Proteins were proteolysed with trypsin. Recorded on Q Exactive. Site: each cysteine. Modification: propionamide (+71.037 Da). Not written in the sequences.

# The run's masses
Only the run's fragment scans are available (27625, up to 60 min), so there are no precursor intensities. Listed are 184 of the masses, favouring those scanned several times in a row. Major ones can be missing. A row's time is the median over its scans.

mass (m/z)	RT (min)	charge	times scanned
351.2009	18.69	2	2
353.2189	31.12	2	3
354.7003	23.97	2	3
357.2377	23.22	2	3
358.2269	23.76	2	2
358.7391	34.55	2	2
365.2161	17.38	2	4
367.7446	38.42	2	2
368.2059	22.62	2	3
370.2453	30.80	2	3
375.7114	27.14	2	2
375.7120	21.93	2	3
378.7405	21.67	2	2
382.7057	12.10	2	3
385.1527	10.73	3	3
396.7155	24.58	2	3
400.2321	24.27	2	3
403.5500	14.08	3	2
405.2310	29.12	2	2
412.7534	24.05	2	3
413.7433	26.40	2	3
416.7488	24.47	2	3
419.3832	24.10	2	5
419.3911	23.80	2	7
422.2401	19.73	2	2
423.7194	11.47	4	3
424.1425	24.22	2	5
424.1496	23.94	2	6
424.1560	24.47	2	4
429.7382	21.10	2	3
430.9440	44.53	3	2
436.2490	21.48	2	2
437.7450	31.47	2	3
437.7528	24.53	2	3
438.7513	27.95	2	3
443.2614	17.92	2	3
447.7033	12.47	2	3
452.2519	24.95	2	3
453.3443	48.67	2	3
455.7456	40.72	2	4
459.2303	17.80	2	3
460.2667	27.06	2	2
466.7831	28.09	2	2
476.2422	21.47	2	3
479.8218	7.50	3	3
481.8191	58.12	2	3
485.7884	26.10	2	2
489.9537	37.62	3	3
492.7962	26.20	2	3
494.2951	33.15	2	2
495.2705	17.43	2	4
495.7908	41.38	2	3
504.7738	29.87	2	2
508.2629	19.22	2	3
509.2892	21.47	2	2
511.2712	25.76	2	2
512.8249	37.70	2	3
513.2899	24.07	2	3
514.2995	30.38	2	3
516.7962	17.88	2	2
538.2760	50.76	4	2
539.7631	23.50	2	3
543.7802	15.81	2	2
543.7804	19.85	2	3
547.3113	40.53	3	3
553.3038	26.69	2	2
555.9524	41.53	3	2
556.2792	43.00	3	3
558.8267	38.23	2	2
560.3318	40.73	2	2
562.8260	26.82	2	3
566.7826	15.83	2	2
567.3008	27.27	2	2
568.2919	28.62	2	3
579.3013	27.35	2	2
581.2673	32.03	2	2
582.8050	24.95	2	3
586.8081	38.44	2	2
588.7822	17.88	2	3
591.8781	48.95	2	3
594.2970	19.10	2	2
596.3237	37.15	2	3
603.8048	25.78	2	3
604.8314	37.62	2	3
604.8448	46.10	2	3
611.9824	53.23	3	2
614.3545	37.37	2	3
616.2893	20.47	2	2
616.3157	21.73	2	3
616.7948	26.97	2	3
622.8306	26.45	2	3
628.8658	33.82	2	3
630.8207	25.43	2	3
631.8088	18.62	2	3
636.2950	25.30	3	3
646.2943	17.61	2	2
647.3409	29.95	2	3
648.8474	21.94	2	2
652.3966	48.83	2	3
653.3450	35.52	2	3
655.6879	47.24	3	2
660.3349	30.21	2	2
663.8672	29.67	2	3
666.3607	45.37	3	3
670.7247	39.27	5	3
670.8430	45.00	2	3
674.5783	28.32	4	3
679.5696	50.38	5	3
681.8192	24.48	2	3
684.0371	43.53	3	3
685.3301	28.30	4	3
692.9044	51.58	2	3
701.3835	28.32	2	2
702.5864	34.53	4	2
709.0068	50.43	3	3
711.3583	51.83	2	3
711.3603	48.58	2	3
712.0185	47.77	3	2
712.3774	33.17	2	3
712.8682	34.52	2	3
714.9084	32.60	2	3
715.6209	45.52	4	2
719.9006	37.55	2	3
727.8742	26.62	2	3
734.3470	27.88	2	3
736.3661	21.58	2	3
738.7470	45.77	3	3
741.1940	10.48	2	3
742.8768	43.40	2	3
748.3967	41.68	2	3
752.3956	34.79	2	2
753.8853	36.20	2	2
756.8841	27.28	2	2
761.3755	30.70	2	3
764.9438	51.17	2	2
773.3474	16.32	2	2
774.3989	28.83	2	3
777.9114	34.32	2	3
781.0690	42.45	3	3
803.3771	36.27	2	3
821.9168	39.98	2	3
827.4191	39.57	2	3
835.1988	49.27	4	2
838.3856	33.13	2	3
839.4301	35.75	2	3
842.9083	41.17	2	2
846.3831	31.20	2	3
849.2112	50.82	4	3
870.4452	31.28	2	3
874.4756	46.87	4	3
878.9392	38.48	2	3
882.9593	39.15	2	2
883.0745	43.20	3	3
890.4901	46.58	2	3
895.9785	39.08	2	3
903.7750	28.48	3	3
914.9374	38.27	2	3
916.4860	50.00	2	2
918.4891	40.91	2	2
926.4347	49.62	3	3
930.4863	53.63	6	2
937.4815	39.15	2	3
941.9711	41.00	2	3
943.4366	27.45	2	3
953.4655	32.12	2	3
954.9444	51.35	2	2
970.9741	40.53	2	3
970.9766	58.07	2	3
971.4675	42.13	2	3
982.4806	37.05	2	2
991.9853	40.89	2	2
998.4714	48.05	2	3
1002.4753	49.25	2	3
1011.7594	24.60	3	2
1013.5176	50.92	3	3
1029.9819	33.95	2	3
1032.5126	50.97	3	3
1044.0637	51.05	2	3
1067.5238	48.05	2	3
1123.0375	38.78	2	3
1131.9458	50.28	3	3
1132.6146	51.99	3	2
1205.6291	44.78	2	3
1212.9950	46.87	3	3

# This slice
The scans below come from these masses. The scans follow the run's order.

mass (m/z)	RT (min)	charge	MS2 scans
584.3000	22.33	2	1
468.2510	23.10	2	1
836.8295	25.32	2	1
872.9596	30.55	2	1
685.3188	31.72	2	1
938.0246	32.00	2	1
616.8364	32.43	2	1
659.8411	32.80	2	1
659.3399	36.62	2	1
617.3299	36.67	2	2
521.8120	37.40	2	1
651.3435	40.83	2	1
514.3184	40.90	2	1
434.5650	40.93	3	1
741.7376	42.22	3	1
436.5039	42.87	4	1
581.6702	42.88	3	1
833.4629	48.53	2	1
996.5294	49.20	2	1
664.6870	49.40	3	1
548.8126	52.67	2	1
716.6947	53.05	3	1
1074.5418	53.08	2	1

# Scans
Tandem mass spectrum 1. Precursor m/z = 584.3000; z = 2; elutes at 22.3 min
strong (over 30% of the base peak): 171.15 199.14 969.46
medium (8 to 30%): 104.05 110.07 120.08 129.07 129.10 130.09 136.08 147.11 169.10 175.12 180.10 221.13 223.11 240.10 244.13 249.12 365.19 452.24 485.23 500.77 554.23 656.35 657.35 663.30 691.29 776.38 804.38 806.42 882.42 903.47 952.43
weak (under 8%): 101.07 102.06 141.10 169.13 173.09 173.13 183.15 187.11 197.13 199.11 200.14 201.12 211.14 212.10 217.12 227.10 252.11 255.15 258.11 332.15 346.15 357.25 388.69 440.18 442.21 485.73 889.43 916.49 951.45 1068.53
Assignments:
m/z 110.07: imm H
m/z 120.08: imm F
m/z 171.15: a2
m/z 199.14: b2
m/z 244.13: internal-VSG
m/z 485.23: y9++
m/z 882.42: y8
m/z 889.43: b9
m/z 951.45: y9-H2O
m/z 952.43: y9-NH3
m/z 969.46: y9
m/z 1068.53: y10
Best match: VVSGGTHNHLF
Assignment confidence: likely

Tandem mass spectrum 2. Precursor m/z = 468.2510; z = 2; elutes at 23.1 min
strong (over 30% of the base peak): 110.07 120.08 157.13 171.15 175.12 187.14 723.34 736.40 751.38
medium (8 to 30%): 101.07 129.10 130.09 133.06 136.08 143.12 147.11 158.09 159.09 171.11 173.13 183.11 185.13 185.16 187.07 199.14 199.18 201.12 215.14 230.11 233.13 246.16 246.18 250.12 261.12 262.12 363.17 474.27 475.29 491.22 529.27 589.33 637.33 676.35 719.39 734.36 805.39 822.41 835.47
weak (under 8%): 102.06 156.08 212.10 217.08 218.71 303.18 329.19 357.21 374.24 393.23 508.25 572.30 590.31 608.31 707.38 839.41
Assignments:
m/z 102.06: imm E
m/z 136.08: imm Y
m/z 157.13: a2
m/z 158.09: y1-NH3
m/z 175.12: y1
m/z 185.13: b2
m/z 474.27: y4
m/z 637.33: y5
m/z 751.38: y6
m/z 805.39: y7-NH3
m/z 822.41: y7
Best match: LANYGLER
Assignment confidence: confident

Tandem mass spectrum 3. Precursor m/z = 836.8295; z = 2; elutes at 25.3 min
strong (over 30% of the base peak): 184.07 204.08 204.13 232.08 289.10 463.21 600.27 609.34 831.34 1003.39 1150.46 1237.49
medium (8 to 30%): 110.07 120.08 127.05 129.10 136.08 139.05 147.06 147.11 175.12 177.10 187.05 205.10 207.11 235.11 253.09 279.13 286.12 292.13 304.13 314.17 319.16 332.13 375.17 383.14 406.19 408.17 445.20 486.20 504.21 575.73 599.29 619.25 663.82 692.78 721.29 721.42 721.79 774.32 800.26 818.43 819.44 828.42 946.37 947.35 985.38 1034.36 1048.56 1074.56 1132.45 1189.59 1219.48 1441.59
Assignments:
m/z 110.07: imm H
m/z 120.08: imm F
m/z 129.10: y1-H2O
m/z 147.11: y1
m/z 177.10: internal-GF-CO
m/z 204.08: a2
m/z 204.13: y2
m/z 205.10: internal-GF
m/z 207.11: internal-FS-CO
m/z 232.08: b2
m/z 235.11: internal-FS
m/z 289.10: b3
m/z 292.13: internal-GFS
m/z 319.16: y3
m/z 406.19: y4
m/z 445.20: y5-H2O
m/z 463.21: y5
m/z 575.73: y11++
m/z 600.27: y6
m/z 619.25: y12++
m/z 692.78: y13++
m/z 774.32: y7
m/z 831.34: y8
m/z 946.37: y9
m/z 985.38: y10-H2O
m/z 1003.39: y10
m/z 1132.45: y11-H2O
m/z 1150.46: y11
m/z 1219.48: y12-H2O
m/z 1237.49: y12
m/z 1441.59: y14
Best match: GCGFSFGDGCHGSDGK
Assignment confidence: confident

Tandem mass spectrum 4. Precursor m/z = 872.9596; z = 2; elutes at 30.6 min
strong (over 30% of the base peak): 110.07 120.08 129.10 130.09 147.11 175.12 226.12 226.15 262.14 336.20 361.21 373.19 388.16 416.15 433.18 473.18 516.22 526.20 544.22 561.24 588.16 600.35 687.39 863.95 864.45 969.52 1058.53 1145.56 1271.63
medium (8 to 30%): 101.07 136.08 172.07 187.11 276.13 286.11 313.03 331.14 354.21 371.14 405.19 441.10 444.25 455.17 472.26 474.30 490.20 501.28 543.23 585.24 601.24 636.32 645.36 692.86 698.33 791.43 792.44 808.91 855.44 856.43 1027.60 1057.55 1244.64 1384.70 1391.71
Assignments:
m/z 101.07: imm Q
m/z 120.08: imm F
m/z 129.10: y1-H2O
m/z 130.09: y1-NH3
m/z 147.11: y1
m/z 172.07: internal-GN
m/z 187.11: internal-VS
m/z 226.12: internal-PQ
m/z 226.15: b2
m/z 262.14: y2
m/z 276.13: internal-QF
m/z 336.20: b3-H2O
m/z 354.21: b3
m/z 361.21: y3
m/z 373.19: internal-PQF
m/z 472.26: internal-PQFV
m/z 474.30: y4
m/z 501.28: b4
m/z 585.24: internal-PGQMGN
m/z 600.35: b5
m/z 636.32: b12++
m/z 645.36: y6
m/z 687.39: b6
m/z 692.86: b13++
m/z 808.91: y15++
m/z 863.95: precursor-H2O++
m/z 864.45: precursor-NH3++
m/z 969.52: b9
m/z 1058.53: y10
m/z 1145.56: y11
m/z 1244.64: y12
m/z 1271.63: b12
m/z 1384.70: b13
m/z 1391.71: y13
Best match: KPQFVSPGQMGNIVDK
Assignment confidence: confident

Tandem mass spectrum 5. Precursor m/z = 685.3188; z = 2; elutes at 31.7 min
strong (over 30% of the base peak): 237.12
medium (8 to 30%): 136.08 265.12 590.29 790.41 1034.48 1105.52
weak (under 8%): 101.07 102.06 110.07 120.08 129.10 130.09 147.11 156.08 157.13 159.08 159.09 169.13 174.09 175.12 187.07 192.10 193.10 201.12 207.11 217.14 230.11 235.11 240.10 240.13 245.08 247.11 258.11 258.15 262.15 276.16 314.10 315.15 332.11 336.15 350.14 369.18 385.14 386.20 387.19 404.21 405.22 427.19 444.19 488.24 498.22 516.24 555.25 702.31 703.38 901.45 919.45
Assignments:
m/z 101.07: imm Q
m/z 102.06: imm E
m/z 129.10: y1-H2O
m/z 130.09: y1-NH3
m/z 136.08: imm Y
m/z 147.11: y1
m/z 159.08: internal-AD-CO
m/z 159.09: imm W
m/z 187.07: internal-AD
m/z 201.12: internal-SL
m/z 207.11: internal-YA-CO
m/z 230.11: internal-QE-CO
m/z 235.11: internal-YA
m/z 237.12: a2
m/z 240.10: internal-QE-H2O
m/z 245.08: internal-DE
m/z 247.11: b2-H2O
m/z 258.11: internal-QE
m/z 258.15: y2-H2O
m/z 265.12: b2
m/z 276.16: y2
m/z 314.10: internal-DES-H2O
m/z 315.15: internal-WQ
m/z 332.11: internal-DES
m/z 336.15: b3
m/z 350.14: internal-YAD
m/z 386.20: y3-H2O
m/z 387.19: y3-NH3
m/z 404.21: y3
m/z 444.19: internal-WQE
m/z 590.29: y4
m/z 703.38: y5
m/z 790.41: y6
m/z 901.45: y7-H2O
m/z 919.45: y7
m/z 1034.48: y8
m/z 1105.52: y9
Best match: TYADESLWQEK
Assignment confidence: confident

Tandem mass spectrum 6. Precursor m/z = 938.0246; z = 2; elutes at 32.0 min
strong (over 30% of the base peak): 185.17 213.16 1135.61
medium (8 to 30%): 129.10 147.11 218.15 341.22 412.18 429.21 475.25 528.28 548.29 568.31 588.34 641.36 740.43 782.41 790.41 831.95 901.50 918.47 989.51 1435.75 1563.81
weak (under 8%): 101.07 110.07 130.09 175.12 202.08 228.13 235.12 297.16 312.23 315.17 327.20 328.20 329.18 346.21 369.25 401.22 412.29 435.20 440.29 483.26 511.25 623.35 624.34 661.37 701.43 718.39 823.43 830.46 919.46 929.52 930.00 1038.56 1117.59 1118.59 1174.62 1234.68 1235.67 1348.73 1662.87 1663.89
Assignments:
m/z 101.07: imm Q
m/z 110.07: imm H
m/z 129.10: y1-H2O
m/z 130.09: y1-NH3
m/z 147.11: y1
m/z 185.17: a2
m/z 202.08: internal-SN
m/z 213.16: b2
m/z 218.15: y2
m/z 228.13: internal-VGA
m/z 235.12: internal-PH
m/z 312.23: b3
m/z 315.17: internal-VGAS
m/z 327.20: internal-VVGA
m/z 328.20: y3-H2O
m/z 329.18: y3-NH3
m/z 346.21: y3
m/z 369.25: b4
m/z 412.29: a5
m/z 435.20: internal-PHAE
m/z 440.29: b5
m/z 475.25: y4
m/z 548.29: internal-PHAEI
m/z 568.31: y10++
m/z 588.34: y5
m/z 623.35: b7-H2O
m/z 624.34: b7-NH3
m/z 641.36: b7
m/z 661.37: internal-PHAEIL
m/z 701.43: y6
m/z 718.39: y13++
m/z 740.43: b8
m/z 782.41: y15++
m/z 823.43: y16-NH3++
m/z 830.46: y7
m/z 831.95: y16++
m/z 901.50: y8
m/z 929.52: precursor-NH3++
m/z 1038.56: y9
m/z 1117.59: y10-H2O
m/z 1118.59: y10-NH3
m/z 1135.61: y10
m/z 1174.62: b12
m/z 1234.68: y11
m/z 1348.73: y12
m/z 1435.75: y13
m/z 1563.81: y15
m/z 1662.87: y16
Best match: LVVGASNVPHAEILEQAK
Assignment confidence: confident

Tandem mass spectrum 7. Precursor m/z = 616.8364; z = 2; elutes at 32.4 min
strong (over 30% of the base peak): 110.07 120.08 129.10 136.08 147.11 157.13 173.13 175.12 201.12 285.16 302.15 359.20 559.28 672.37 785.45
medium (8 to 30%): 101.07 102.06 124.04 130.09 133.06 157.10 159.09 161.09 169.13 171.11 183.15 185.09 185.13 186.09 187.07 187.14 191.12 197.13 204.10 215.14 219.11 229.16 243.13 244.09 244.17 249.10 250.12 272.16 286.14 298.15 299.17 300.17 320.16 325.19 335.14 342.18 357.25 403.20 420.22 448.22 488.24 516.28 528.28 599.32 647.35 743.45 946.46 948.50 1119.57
Assignments:
m/z 102.06: imm E
m/z 136.08: imm Y
m/z 171.11: b2
m/z 175.12: y1
m/z 285.16: b3
m/z 335.14: internal-GNY
m/z 342.18: y3-NH3
m/z 359.20: y3
m/z 420.22: a4
m/z 448.22: b4
m/z 559.28: y5
m/z 672.37: y6
m/z 785.45: y7
m/z 948.50: y8
m/z 1119.57: y10
Best match: LGNYLLAEPSR
Assignment confidence: confident

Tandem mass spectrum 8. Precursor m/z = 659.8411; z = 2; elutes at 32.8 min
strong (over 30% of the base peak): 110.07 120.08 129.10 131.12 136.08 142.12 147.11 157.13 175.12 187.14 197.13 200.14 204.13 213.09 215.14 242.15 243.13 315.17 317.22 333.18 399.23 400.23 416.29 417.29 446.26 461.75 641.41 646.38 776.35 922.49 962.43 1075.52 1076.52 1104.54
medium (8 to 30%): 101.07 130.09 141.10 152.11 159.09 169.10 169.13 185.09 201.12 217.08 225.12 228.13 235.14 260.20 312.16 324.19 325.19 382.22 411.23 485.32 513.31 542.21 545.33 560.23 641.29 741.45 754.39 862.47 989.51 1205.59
Assignments:
m/z 129.10: y1-H2O
m/z 130.09: y1-NH3
m/z 147.11: y1
m/z 187.14: a2
m/z 197.13: b2-H2O
m/z 204.13: y2
m/z 215.14: b2
m/z 312.16: b3-H2O
m/z 315.17: y3-H2O
m/z 333.18: y3
m/z 399.23: internal-VIEG
m/z 446.26: y4
m/z 542.21: b5-H2O
m/z 545.33: y5
m/z 560.23: b5
m/z 646.38: y6
m/z 741.45: y7-H2O
m/z 989.51: y9
m/z 1104.54: y10
m/z 1205.59: y11
Best match: LTDDDLTVIEGK
Assignment confidence: confident

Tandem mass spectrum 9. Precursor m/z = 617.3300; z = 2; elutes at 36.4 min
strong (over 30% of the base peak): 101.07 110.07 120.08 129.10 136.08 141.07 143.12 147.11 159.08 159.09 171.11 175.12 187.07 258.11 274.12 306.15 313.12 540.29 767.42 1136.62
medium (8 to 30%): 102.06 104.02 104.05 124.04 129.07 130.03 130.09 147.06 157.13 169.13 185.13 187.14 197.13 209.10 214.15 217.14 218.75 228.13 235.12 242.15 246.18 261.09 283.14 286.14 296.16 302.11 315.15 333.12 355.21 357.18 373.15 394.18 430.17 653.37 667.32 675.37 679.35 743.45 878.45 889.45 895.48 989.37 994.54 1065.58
Assignments: no assignments
Best match: no peptide assigned

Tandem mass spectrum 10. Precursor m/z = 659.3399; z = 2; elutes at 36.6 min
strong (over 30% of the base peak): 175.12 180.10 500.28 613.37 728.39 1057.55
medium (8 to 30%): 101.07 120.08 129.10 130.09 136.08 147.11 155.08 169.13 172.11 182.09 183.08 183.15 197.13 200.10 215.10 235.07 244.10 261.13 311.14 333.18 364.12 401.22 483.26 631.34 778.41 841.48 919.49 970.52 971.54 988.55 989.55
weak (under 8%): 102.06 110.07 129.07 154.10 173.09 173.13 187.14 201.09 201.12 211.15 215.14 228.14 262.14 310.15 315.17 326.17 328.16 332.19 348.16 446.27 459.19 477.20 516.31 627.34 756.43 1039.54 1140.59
Assignments:
m/z 102.06: imm E
m/z 175.12: y1
m/z 197.13: b2-CH4SO
m/z 261.13: b2
m/z 326.17: internal-DIP
m/z 348.16: b3
m/z 364.12: internal-M[+15.9949]SE
m/z 459.19: b4-H2O
m/z 477.20: b4
m/z 483.26: y4-NH3
m/z 500.28: y4
m/z 613.37: y5
m/z 627.34: precursor-CH4SO++
m/z 728.39: y6
m/z 841.48: y7
m/z 970.52: y8
m/z 1039.54: y9-H2O
m/z 1057.55: y9
m/z 1140.59: y10-CH4SO
Best match: IM[+15.9949]SEIDIPLDR
Assignment confidence: possible
Could also be: IM[+15.9949]SEIDLPLDR - possible

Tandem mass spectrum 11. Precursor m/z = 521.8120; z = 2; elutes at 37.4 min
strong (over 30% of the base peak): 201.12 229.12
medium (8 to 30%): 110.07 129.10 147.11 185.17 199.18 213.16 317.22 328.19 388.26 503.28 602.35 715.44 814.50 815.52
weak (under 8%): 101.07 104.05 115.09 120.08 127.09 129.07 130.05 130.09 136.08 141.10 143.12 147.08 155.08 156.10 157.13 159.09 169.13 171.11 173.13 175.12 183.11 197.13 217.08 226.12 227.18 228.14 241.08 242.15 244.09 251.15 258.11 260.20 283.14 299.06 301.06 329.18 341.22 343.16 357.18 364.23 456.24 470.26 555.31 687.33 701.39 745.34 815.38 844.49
Assignments:
m/z 101.07: internal-AG-CO
m/z 129.07: internal-AG
m/z 129.10: y1-H2O
m/z 130.09: y1-NH3
m/z 143.12: internal-GL-CO
m/z 147.11: y1
m/z 171.11: internal-GL
m/z 185.17: internal-IV-CO
m/z 201.12: a2
m/z 213.16: internal-IV
m/z 229.12: b2
m/z 242.15: internal-AGL
m/z 244.09: internal-DAG
m/z 260.20: y2
m/z 317.22: y3
m/z 328.19: b3
m/z 343.16: internal-VDAG
m/z 357.18: internal-DAGL
m/z 388.26: y4
m/z 503.28: y5
m/z 602.35: y6
m/z 715.44: y7
m/z 814.50: y8
Best match: DIVLVDAGLK
Assignment confidence: confident

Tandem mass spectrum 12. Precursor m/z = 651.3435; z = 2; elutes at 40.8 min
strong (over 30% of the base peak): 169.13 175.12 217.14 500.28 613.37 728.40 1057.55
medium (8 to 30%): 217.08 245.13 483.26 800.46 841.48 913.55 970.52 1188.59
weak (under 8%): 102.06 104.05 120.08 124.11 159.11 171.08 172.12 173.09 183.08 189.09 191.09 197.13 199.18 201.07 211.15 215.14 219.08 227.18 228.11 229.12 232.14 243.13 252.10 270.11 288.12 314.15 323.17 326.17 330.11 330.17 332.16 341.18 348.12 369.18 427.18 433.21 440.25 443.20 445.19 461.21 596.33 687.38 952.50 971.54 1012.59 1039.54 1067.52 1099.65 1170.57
Assignments:
m/z 102.06: imm E
m/z 104.05: imm M
m/z 175.12: y1
m/z 189.09: internal-SE-CO
m/z 191.09: internal-MS-CO
m/z 201.07: internal-MS-H2O
m/z 211.15: internal-IP
m/z 215.14: internal-EI-CO
m/z 217.08: internal-SE
m/z 217.14: a2
m/z 219.08: internal-MS
m/z 229.12: internal-ID
m/z 243.13: internal-EI
m/z 245.13: b2
m/z 314.15: b3-H2O
m/z 326.17: internal-DIP
m/z 330.11: internal-MSE-H2O
m/z 330.17: internal-SEI
m/z 332.16: b3
m/z 348.12: internal-MSE
m/z 433.21: a4
m/z 443.20: b4-H2O
m/z 445.19: internal-SEID
m/z 461.21: b4
m/z 483.26: y4-NH3
m/z 500.28: y4
m/z 613.37: y5
m/z 728.40: y6
m/z 841.48: y7
m/z 970.52: y8
m/z 1039.54: y9-H2O
m/z 1057.55: y9
m/z 1188.59: y10
Best match: IMSEIDIPLDR
Assignment confidence: possible
Could also be: IMSEIDLPLDR - possible

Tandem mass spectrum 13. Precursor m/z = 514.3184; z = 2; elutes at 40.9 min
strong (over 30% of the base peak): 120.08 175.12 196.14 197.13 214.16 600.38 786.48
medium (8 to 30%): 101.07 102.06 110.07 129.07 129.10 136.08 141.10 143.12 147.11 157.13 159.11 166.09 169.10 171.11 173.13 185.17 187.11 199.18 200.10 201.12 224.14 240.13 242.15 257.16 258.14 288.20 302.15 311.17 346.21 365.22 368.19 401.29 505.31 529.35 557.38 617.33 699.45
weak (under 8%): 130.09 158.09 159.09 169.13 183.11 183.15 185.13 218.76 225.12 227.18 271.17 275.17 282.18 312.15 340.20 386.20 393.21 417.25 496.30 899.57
Assignments:
m/z 101.07: a1
m/z 143.12: internal-VA-CO
m/z 158.09: y1-NH3
m/z 159.11: internal-SV-CO
m/z 169.10: internal-SV-H2O
m/z 171.11: internal-VA
m/z 173.13: internal-LS-CO
m/z 175.12: y1
m/z 183.11: internal-LS-H2O
m/z 187.11: internal-SV
m/z 199.18: internal-LL-CO
m/z 200.10: internal-AQ
m/z 201.12: internal-LS
m/z 214.16: a2
m/z 224.14: b2-H2O
m/z 225.12: b2-NH3
m/z 227.18: internal-LL
m/z 240.13: internal-SVA-H2O
m/z 242.15: b2
m/z 258.14: internal-SVA
m/z 271.17: y2-NH3
m/z 288.20: y2
m/z 311.17: b3-H2O
m/z 312.15: b3-NH3
m/z 386.20: internal-SVAQ
m/z 401.29: y3
m/z 505.31: precursor-H2O++
m/z 529.35: y4
m/z 600.38: y5
m/z 699.45: y6
m/z 786.48: y7
m/z 899.57: y8
Best match: QLSVAQLLR
Assignment confidence: confident

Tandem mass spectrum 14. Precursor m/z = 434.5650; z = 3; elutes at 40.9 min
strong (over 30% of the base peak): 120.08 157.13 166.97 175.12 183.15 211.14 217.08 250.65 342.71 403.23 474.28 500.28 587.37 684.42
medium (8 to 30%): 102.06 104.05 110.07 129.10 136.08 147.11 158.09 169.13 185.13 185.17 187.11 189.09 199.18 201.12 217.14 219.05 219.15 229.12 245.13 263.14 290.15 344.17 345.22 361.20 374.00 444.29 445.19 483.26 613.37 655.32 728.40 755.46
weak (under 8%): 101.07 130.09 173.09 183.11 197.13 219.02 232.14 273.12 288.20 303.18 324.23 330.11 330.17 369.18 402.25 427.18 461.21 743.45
Assignments:
m/z 102.06: imm E
m/z 104.05: imm M
m/z 158.09: y1-NH3
m/z 175.12: y1
m/z 217.14: a2
m/z 245.13: b2
m/z 250.65: y4++
m/z 273.12: y2-NH3
m/z 290.15: y2
m/z 324.23: internal-IPL
m/z 330.17: internal-SEI
m/z 403.23: y3
m/z 445.19: internal-SEID
m/z 461.21: b4
m/z 483.26: y4-NH3
m/z 500.28: y4
m/z 613.37: y5
m/z 728.40: y6
Best match: IMSEIDIPLDR
Assignment confidence: possible
Could also be: IMSEIDLPLDR - possible

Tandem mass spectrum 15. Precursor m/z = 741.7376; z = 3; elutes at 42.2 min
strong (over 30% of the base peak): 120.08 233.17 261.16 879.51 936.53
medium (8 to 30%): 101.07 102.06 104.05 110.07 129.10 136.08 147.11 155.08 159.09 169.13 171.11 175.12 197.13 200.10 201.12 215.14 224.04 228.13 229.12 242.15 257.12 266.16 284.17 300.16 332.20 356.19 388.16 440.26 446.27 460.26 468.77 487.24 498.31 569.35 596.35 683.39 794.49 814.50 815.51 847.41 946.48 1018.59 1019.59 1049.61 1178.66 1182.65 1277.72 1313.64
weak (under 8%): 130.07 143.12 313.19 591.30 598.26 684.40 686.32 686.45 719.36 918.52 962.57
Assignments:
m/z 101.07: imm Q
m/z 102.06: imm E
m/z 104.05: imm M
m/z 110.07: imm H
m/z 120.08: imm F
m/z 129.10: y1-H2O
m/z 143.12: internal-LG-CO
m/z 147.11: y1
m/z 155.08: internal-GP
m/z 169.13: internal-PV-CO
m/z 171.11: internal-LG
m/z 197.13: internal-PV
m/z 200.10: internal-AQ
m/z 201.12: internal-VE-CO
m/z 215.14: internal-TI
m/z 228.13: internal-QV
m/z 229.12: internal-VE
m/z 233.17: a2
m/z 257.12: internal-GAQ
m/z 261.16: b2
m/z 266.16: y2-H2O
m/z 284.17: y2
m/z 300.16: internal-ELG
m/z 313.19: internal-IAQ
m/z 332.20: b3
m/z 356.19: internal-GAQV
m/z 388.16: internal-AQMG
m/z 440.26: y8++
m/z 460.26: b4
m/z 468.77: y9++
m/z 498.31: y4
m/z 569.35: y5
m/z 591.30: b5
m/z 683.39: y6
m/z 719.36: b7
m/z 847.41: b8
m/z 879.51: y8
m/z 918.52: y9-H2O
m/z 936.53: y9
m/z 946.48: b9
m/z 1049.61: y10
m/z 1178.66: y11
m/z 1277.72: y12
Best match: FIAQMGAQVVELGPVNATIHK
Assignment confidence: confident

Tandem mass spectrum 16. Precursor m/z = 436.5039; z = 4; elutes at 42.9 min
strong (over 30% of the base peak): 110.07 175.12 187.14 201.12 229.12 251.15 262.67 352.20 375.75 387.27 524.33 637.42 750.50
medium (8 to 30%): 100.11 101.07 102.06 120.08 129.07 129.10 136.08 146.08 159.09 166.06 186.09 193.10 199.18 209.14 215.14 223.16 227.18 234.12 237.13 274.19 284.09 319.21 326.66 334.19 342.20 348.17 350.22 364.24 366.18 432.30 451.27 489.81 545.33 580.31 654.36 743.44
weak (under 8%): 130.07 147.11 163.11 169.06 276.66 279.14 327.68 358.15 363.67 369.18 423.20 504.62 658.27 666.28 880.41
Assignments:
m/z 101.07: imm Q
m/z 102.06: imm E
m/z 110.07: imm H
m/z 175.12: y1
m/z 186.09: internal-GQ
m/z 187.14: a2
m/z 199.18: internal-IL-CO
m/z 201.12: internal-VE-CO
m/z 209.14: internal-HV-CO
m/z 215.14: b2
m/z 223.16: internal-IH-CO
m/z 227.18: internal-IL
m/z 229.12: internal-VE
m/z 237.13: internal-HV
m/z 251.15: internal-IH
m/z 262.67: y4++
m/z 274.19: y2
m/z 319.21: y5++
m/z 334.19: b3-H2O
m/z 342.20: internal-DIL
m/z 348.17: internal-HVE-H2O
m/z 350.22: internal-IHV
m/z 352.20: b3
m/z 364.24: internal-LLH
m/z 366.18: internal-HVE
m/z 375.75: y6++
m/z 387.27: y3
m/z 423.20: internal-HVEG
m/z 432.30: y7++
m/z 451.27: b4
m/z 489.81: y8++
m/z 524.33: y4
m/z 545.33: y9-NH3++
m/z 580.31: b5
m/z 637.42: y5
m/z 750.50: y6
m/z 880.41: b8
Best match: TIHVEGQDILLHIVR
Assignment confidence: possible
Could also be: TIHVEGQDILLHLVR - possible

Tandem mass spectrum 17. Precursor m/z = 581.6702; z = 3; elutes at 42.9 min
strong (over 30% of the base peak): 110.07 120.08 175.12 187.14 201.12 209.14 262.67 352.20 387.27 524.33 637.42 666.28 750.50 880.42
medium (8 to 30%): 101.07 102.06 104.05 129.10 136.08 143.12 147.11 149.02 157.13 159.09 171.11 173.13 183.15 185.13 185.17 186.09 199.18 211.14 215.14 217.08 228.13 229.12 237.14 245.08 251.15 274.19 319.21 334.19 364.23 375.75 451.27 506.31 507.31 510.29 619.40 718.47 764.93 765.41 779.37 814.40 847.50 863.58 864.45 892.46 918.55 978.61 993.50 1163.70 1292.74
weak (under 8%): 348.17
Assignments:
m/z 101.07: imm Q
m/z 102.06: imm E
m/z 110.07: imm H
m/z 175.12: y1
m/z 186.09: internal-GQ
m/z 187.14: a2
m/z 201.12: internal-VE-CO
m/z 209.14: internal-HV-CO
m/z 215.14: b2
m/z 229.12: internal-VE
m/z 237.14: internal-HV
m/z 251.15: internal-IH
m/z 262.67: y4++
m/z 274.19: y2
m/z 319.21: y5++
m/z 334.19: b3-H2O
m/z 352.20: b3
m/z 364.23: internal-LLH
m/z 375.75: y6++
m/z 387.27: y3
m/z 451.27: b4
m/z 507.31: y4-NH3
m/z 510.29: y13+++
m/z 524.33: y4
m/z 637.42: y5
m/z 750.50: y6
m/z 764.93: y13++
m/z 863.58: y7
m/z 880.42: b8
m/z 978.61: y8
m/z 993.50: b9
m/z 1163.70: y10
m/z 1292.74: y11
Best match: TIHVEGQDILLHIVR
Assignment confidence: possible
Could also be: TIHVEGQDILLHLVR - possible

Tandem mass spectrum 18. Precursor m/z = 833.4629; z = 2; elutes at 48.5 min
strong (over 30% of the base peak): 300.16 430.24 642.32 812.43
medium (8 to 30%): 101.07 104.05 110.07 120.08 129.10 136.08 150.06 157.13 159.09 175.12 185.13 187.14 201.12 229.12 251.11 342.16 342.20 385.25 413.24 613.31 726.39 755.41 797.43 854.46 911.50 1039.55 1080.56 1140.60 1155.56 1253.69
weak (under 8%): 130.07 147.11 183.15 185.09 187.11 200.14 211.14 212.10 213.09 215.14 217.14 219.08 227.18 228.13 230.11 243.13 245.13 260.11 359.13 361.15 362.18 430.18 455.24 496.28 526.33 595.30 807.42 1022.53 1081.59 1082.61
Assignments:
m/z 101.07: imm Q
m/z 157.13: a2
m/z 175.12: y1
m/z 183.15: internal-IP-CO
m/z 185.09: internal-PD-CO
m/z 185.13: b2
m/z 187.14: internal-LT-CO
m/z 200.14: internal-QV-CO
m/z 201.12: internal-ID-CO
m/z 211.14: internal-IP
m/z 212.10: internal-TQ-H2O
m/z 213.09: internal-PD
m/z 215.14: internal-LT
m/z 227.18: internal-LL
m/z 228.13: internal-QV
m/z 229.12: internal-ID
m/z 230.11: internal-TQ
m/z 300.16: b3
m/z 342.20: internal-IDL
m/z 385.25: a4
m/z 413.24: b4
m/z 430.24: y4
m/z 642.32: y6
m/z 755.41: y7
m/z 812.43: y8
m/z 911.50: y9
m/z 1022.53: y10-NH3
m/z 1039.55: y10
m/z 1140.60: y11
m/z 1253.69: y12
Best match: AIDLLTQVGIPDPASR
Assignment confidence: confident

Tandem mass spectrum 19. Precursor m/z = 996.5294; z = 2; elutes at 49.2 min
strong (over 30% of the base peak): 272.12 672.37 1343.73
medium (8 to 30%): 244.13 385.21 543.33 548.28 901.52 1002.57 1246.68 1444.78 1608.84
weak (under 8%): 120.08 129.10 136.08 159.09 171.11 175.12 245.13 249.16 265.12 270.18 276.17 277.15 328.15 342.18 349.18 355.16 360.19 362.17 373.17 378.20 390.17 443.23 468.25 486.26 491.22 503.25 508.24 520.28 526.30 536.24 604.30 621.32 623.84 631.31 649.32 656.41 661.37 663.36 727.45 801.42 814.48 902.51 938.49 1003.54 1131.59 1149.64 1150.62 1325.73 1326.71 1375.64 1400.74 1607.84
Assignments:
m/z 120.08: imm F
m/z 136.08: imm Y
m/z 171.11: internal-GI
m/z 175.12: y1
m/z 244.13: a3
m/z 245.13: internal-PF
m/z 249.16: internal-IY-CO
m/z 265.12: internal-YT
m/z 270.18: internal-GVI
m/z 272.12: b3
m/z 276.17: y2
m/z 277.15: internal-IY
m/z 342.18: internal-PPF
m/z 360.19: internal-IYT-H2O
m/z 362.17: internal-YTP
m/z 378.20: internal-IYT
m/z 385.21: b4
m/z 443.23: internal-TPPF
m/z 520.28: a5
m/z 526.30: y5-NH3
m/z 543.33: y5
m/z 548.28: b5
m/z 621.32: a6
m/z 623.84: y12++
m/z 631.31: b6-H2O
m/z 649.32: b6
m/z 656.41: y6
m/z 663.36: y13-H2O++
m/z 672.37: y13++
m/z 727.45: y7
m/z 814.48: y8
m/z 901.52: y9
m/z 1002.57: y10
m/z 1246.68: y12
m/z 1325.73: y13-H2O
m/z 1326.71: y13-NH3
m/z 1343.73: y13
m/z 1444.78: y14
m/z 1607.84: y15
m/z 1608.84: y15 iso1
Best match: DGVIYTPPFTSSALPGITR
Assignment confidence: confident

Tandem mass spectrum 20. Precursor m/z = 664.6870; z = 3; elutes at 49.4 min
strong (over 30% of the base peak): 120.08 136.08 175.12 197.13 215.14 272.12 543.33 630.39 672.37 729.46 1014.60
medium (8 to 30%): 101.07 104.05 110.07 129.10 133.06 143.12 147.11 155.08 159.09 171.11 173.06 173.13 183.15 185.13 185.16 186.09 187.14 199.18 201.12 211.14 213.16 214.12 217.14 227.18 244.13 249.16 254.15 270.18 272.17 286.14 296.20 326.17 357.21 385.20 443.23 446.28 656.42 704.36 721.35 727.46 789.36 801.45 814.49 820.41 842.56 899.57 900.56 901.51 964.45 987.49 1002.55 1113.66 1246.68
Same neutral mass as scan 19, in a different charge state and at about the same time. Recurring here: that scan's y5, y6, y7, y8, y9, y10, y12 and y13++.
Assignments:
m/z 120.08: imm F
m/z 136.08: imm Y
m/z 173.06: b2
m/z 175.12: y1
m/z 244.13: a3
m/z 270.18: internal-GVI
m/z 272.12: b3
m/z 272.17: y5++
m/z 357.21: a4
m/z 385.20: b4
m/z 443.23: internal-TPPF
m/z 446.28: y4
m/z 543.33: y5
m/z 656.42: y6
m/z 672.37: y13++
m/z 727.46: y7
m/z 814.49: y8
m/z 901.51: y9
m/z 1002.55: y10
m/z 1246.68: y12
Best match: DGVIYTPPFTSSALPGITR
Assignment confidence: confident

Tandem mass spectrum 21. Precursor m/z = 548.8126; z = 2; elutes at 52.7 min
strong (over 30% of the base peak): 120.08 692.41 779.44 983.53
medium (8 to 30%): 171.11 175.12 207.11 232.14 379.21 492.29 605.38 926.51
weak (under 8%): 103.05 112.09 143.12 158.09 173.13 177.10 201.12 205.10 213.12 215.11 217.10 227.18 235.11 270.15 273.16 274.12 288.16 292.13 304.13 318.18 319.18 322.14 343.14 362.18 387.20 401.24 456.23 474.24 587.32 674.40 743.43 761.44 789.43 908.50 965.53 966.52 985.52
Assignments:
m/z 112.09: imm R-NH3
m/z 120.08: imm F
m/z 143.12: a2
m/z 158.09: y1-NH3
m/z 171.11: b2
m/z 173.13: internal-SL-CO
m/z 175.12: y1
m/z 177.10: internal-GF-CO
m/z 201.12: internal-SL
m/z 205.10: internal-GF
m/z 207.11: internal-FS-CO
m/z 215.11: y2-NH3
m/z 217.10: internal-FS-H2O
m/z 227.18: internal-LL
m/z 232.14: y2
m/z 235.11: internal-FS
m/z 270.15: internal-SSL-H2O
m/z 274.12: internal-GFS-H2O
m/z 288.16: internal-SSL
m/z 292.13: internal-GFS
m/z 304.13: internal-FSS-H2O
m/z 318.18: b3
m/z 322.14: internal-FSS
m/z 362.18: y3-NH3
m/z 379.21: y3
m/z 387.20: b4-H2O
m/z 401.24: internal-SSLL
m/z 474.24: b5-H2O
m/z 492.29: y4
m/z 587.32: b6-H2O
m/z 605.38: y5
m/z 674.40: y6-H2O
m/z 692.41: y6
m/z 761.44: y7-H2O
m/z 779.44: y7
m/z 908.50: y8-H2O
m/z 926.51: y8
m/z 965.53: y9-H2O
m/z 983.53: y9
Best match: LGFSSLLFGR
Assignment confidence: confident

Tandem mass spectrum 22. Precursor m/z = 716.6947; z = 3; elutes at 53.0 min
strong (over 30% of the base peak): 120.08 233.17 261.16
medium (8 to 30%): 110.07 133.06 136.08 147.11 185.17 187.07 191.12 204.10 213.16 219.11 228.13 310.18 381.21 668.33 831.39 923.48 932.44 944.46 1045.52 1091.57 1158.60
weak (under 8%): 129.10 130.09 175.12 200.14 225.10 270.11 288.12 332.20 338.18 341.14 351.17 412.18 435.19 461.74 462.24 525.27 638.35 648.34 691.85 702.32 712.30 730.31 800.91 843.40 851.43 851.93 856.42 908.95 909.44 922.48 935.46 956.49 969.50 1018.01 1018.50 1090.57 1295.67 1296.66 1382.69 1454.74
Assignments:
m/z 110.07: imm H
m/z 120.08: imm F
m/z 129.10: y1-H2O
m/z 130.09: y1-NH3
m/z 136.08: imm Y
m/z 147.11: y1
m/z 187.07: internal-AD
m/z 191.12: internal-FA-CO
m/z 219.11: internal-FA
m/z 225.10: internal-SH
m/z 233.17: a2
m/z 261.16: b2
m/z 270.11: internal-ADT-H2O
m/z 288.12: internal-ADT
m/z 310.18: y2
m/z 332.20: b3
m/z 338.18: internal-SHL
m/z 381.21: y3
m/z 435.19: internal-FADT
m/z 648.34: y11++
m/z 668.33: y6
m/z 691.85: y12++
m/z 800.91: y14++
m/z 831.39: y7
m/z 851.43: y15++
m/z 851.93: y15++ iso1
m/z 908.95: y16++
m/z 909.44: y16++ iso1
m/z 932.44: y8
m/z 935.46: y17-H2O++
m/z 944.46: y17++
m/z 1045.52: y9
m/z 1158.60: y10
m/z 1295.67: y11
Best match: LFADTFASHLLTYGTEAYK
Assignment confidence: confident

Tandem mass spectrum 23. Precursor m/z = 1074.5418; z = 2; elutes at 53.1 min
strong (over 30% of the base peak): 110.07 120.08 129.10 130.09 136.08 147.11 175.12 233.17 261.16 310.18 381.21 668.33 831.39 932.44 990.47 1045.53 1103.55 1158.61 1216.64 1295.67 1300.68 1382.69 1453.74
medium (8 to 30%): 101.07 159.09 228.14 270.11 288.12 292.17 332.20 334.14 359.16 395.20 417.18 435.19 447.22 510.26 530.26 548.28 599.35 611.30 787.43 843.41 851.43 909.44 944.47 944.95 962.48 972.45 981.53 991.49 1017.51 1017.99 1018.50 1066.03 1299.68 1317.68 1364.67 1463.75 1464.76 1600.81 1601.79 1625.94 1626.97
Same neutral mass as scan 22, at another charge and at about the same time. Recurring here: scan 22's y6, y7, y8, y9, y10, y11, y15++ and y17++.
Assignments:
m/z 110.07: imm H
m/z 120.08: imm F
m/z 129.10: y1-H2O
m/z 130.09: y1-NH3
m/z 136.08: imm Y
m/z 147.11: y1
m/z 233.17: a2
m/z 261.16: b2
m/z 270.11: internal-ADT-H2O
m/z 288.12: internal-ADT
m/z 292.17: y2-H2O
m/z 310.18: y2
m/z 332.20: b3
m/z 334.14: internal-FAD
m/z 359.16: internal-GTEA
m/z 381.21: y3
m/z 435.19: internal-FADT
m/z 447.22: b4
m/z 510.26: y4
m/z 530.26: b5-H2O
m/z 548.28: b5
m/z 611.30: y5
m/z 668.33: y6
m/z 831.39: y7
m/z 851.43: y15++
m/z 932.44: y8
m/z 944.47: y17++
m/z 962.48: a9
m/z 972.45: b9-H2O
m/z 990.47: b9
m/z 1017.99: y18++
m/z 1018.50: y18++ iso1
m/z 1045.53: y9
m/z 1066.03: precursor-NH3++
m/z 1103.55: b10
m/z 1158.61: y10
m/z 1216.64: b11
m/z 1295.67: y11
m/z 1299.68: b12-H2O
m/z 1300.68: b12-H2O iso1
m/z 1317.68: b12
m/z 1364.67: y12-H2O
m/z 1382.69: y12
m/z 1453.74: y13
m/z 1600.81: y14
Best match: LFADTFASHLLTYGTEAYK
Assignment confidence: confident

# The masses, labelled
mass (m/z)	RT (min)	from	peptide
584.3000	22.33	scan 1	VVSGGTHNHLF (uncertain)
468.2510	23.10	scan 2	LANYGLER
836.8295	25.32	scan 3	GCGFSFGDGCHGSDGK
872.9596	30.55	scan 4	KPQFVSPGQMGNIVDK
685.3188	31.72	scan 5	TYADESLWQEK
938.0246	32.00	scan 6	LVVGASNVPHAEILEQAK
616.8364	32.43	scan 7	LGNYLLAEPSR
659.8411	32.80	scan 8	LTDDDLTVIEGK
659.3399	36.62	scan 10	IM[+15.9949]SEIDIPLDR (I or L uncertain)
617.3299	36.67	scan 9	unlabelled
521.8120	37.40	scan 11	DIVLVDAGLK
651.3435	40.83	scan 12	IMSEIDIPLDR (I or L uncertain)
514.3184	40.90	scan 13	QLSVAQLLR
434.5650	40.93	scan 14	IMSEIDIPLDR (I or L uncertain)
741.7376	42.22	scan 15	FIAQMGAQVVELGPVNATIHK
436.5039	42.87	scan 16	TIHVEGQDILLHIVR (I or L uncertain)
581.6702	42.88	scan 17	TIHVEGQDILLHIVR (I or L uncertain)
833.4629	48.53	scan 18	AIDLLTQVGIPDPASR
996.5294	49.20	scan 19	DGVIYTPPFTSSALPGITR
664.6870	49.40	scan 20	DGVIYTPPFTSSALPGITR
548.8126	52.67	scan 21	LGFSSLLFGR
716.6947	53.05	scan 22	LFADTFASHLLTYGTEAYK
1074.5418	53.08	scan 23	LFADTFASHLLTYGTEAYK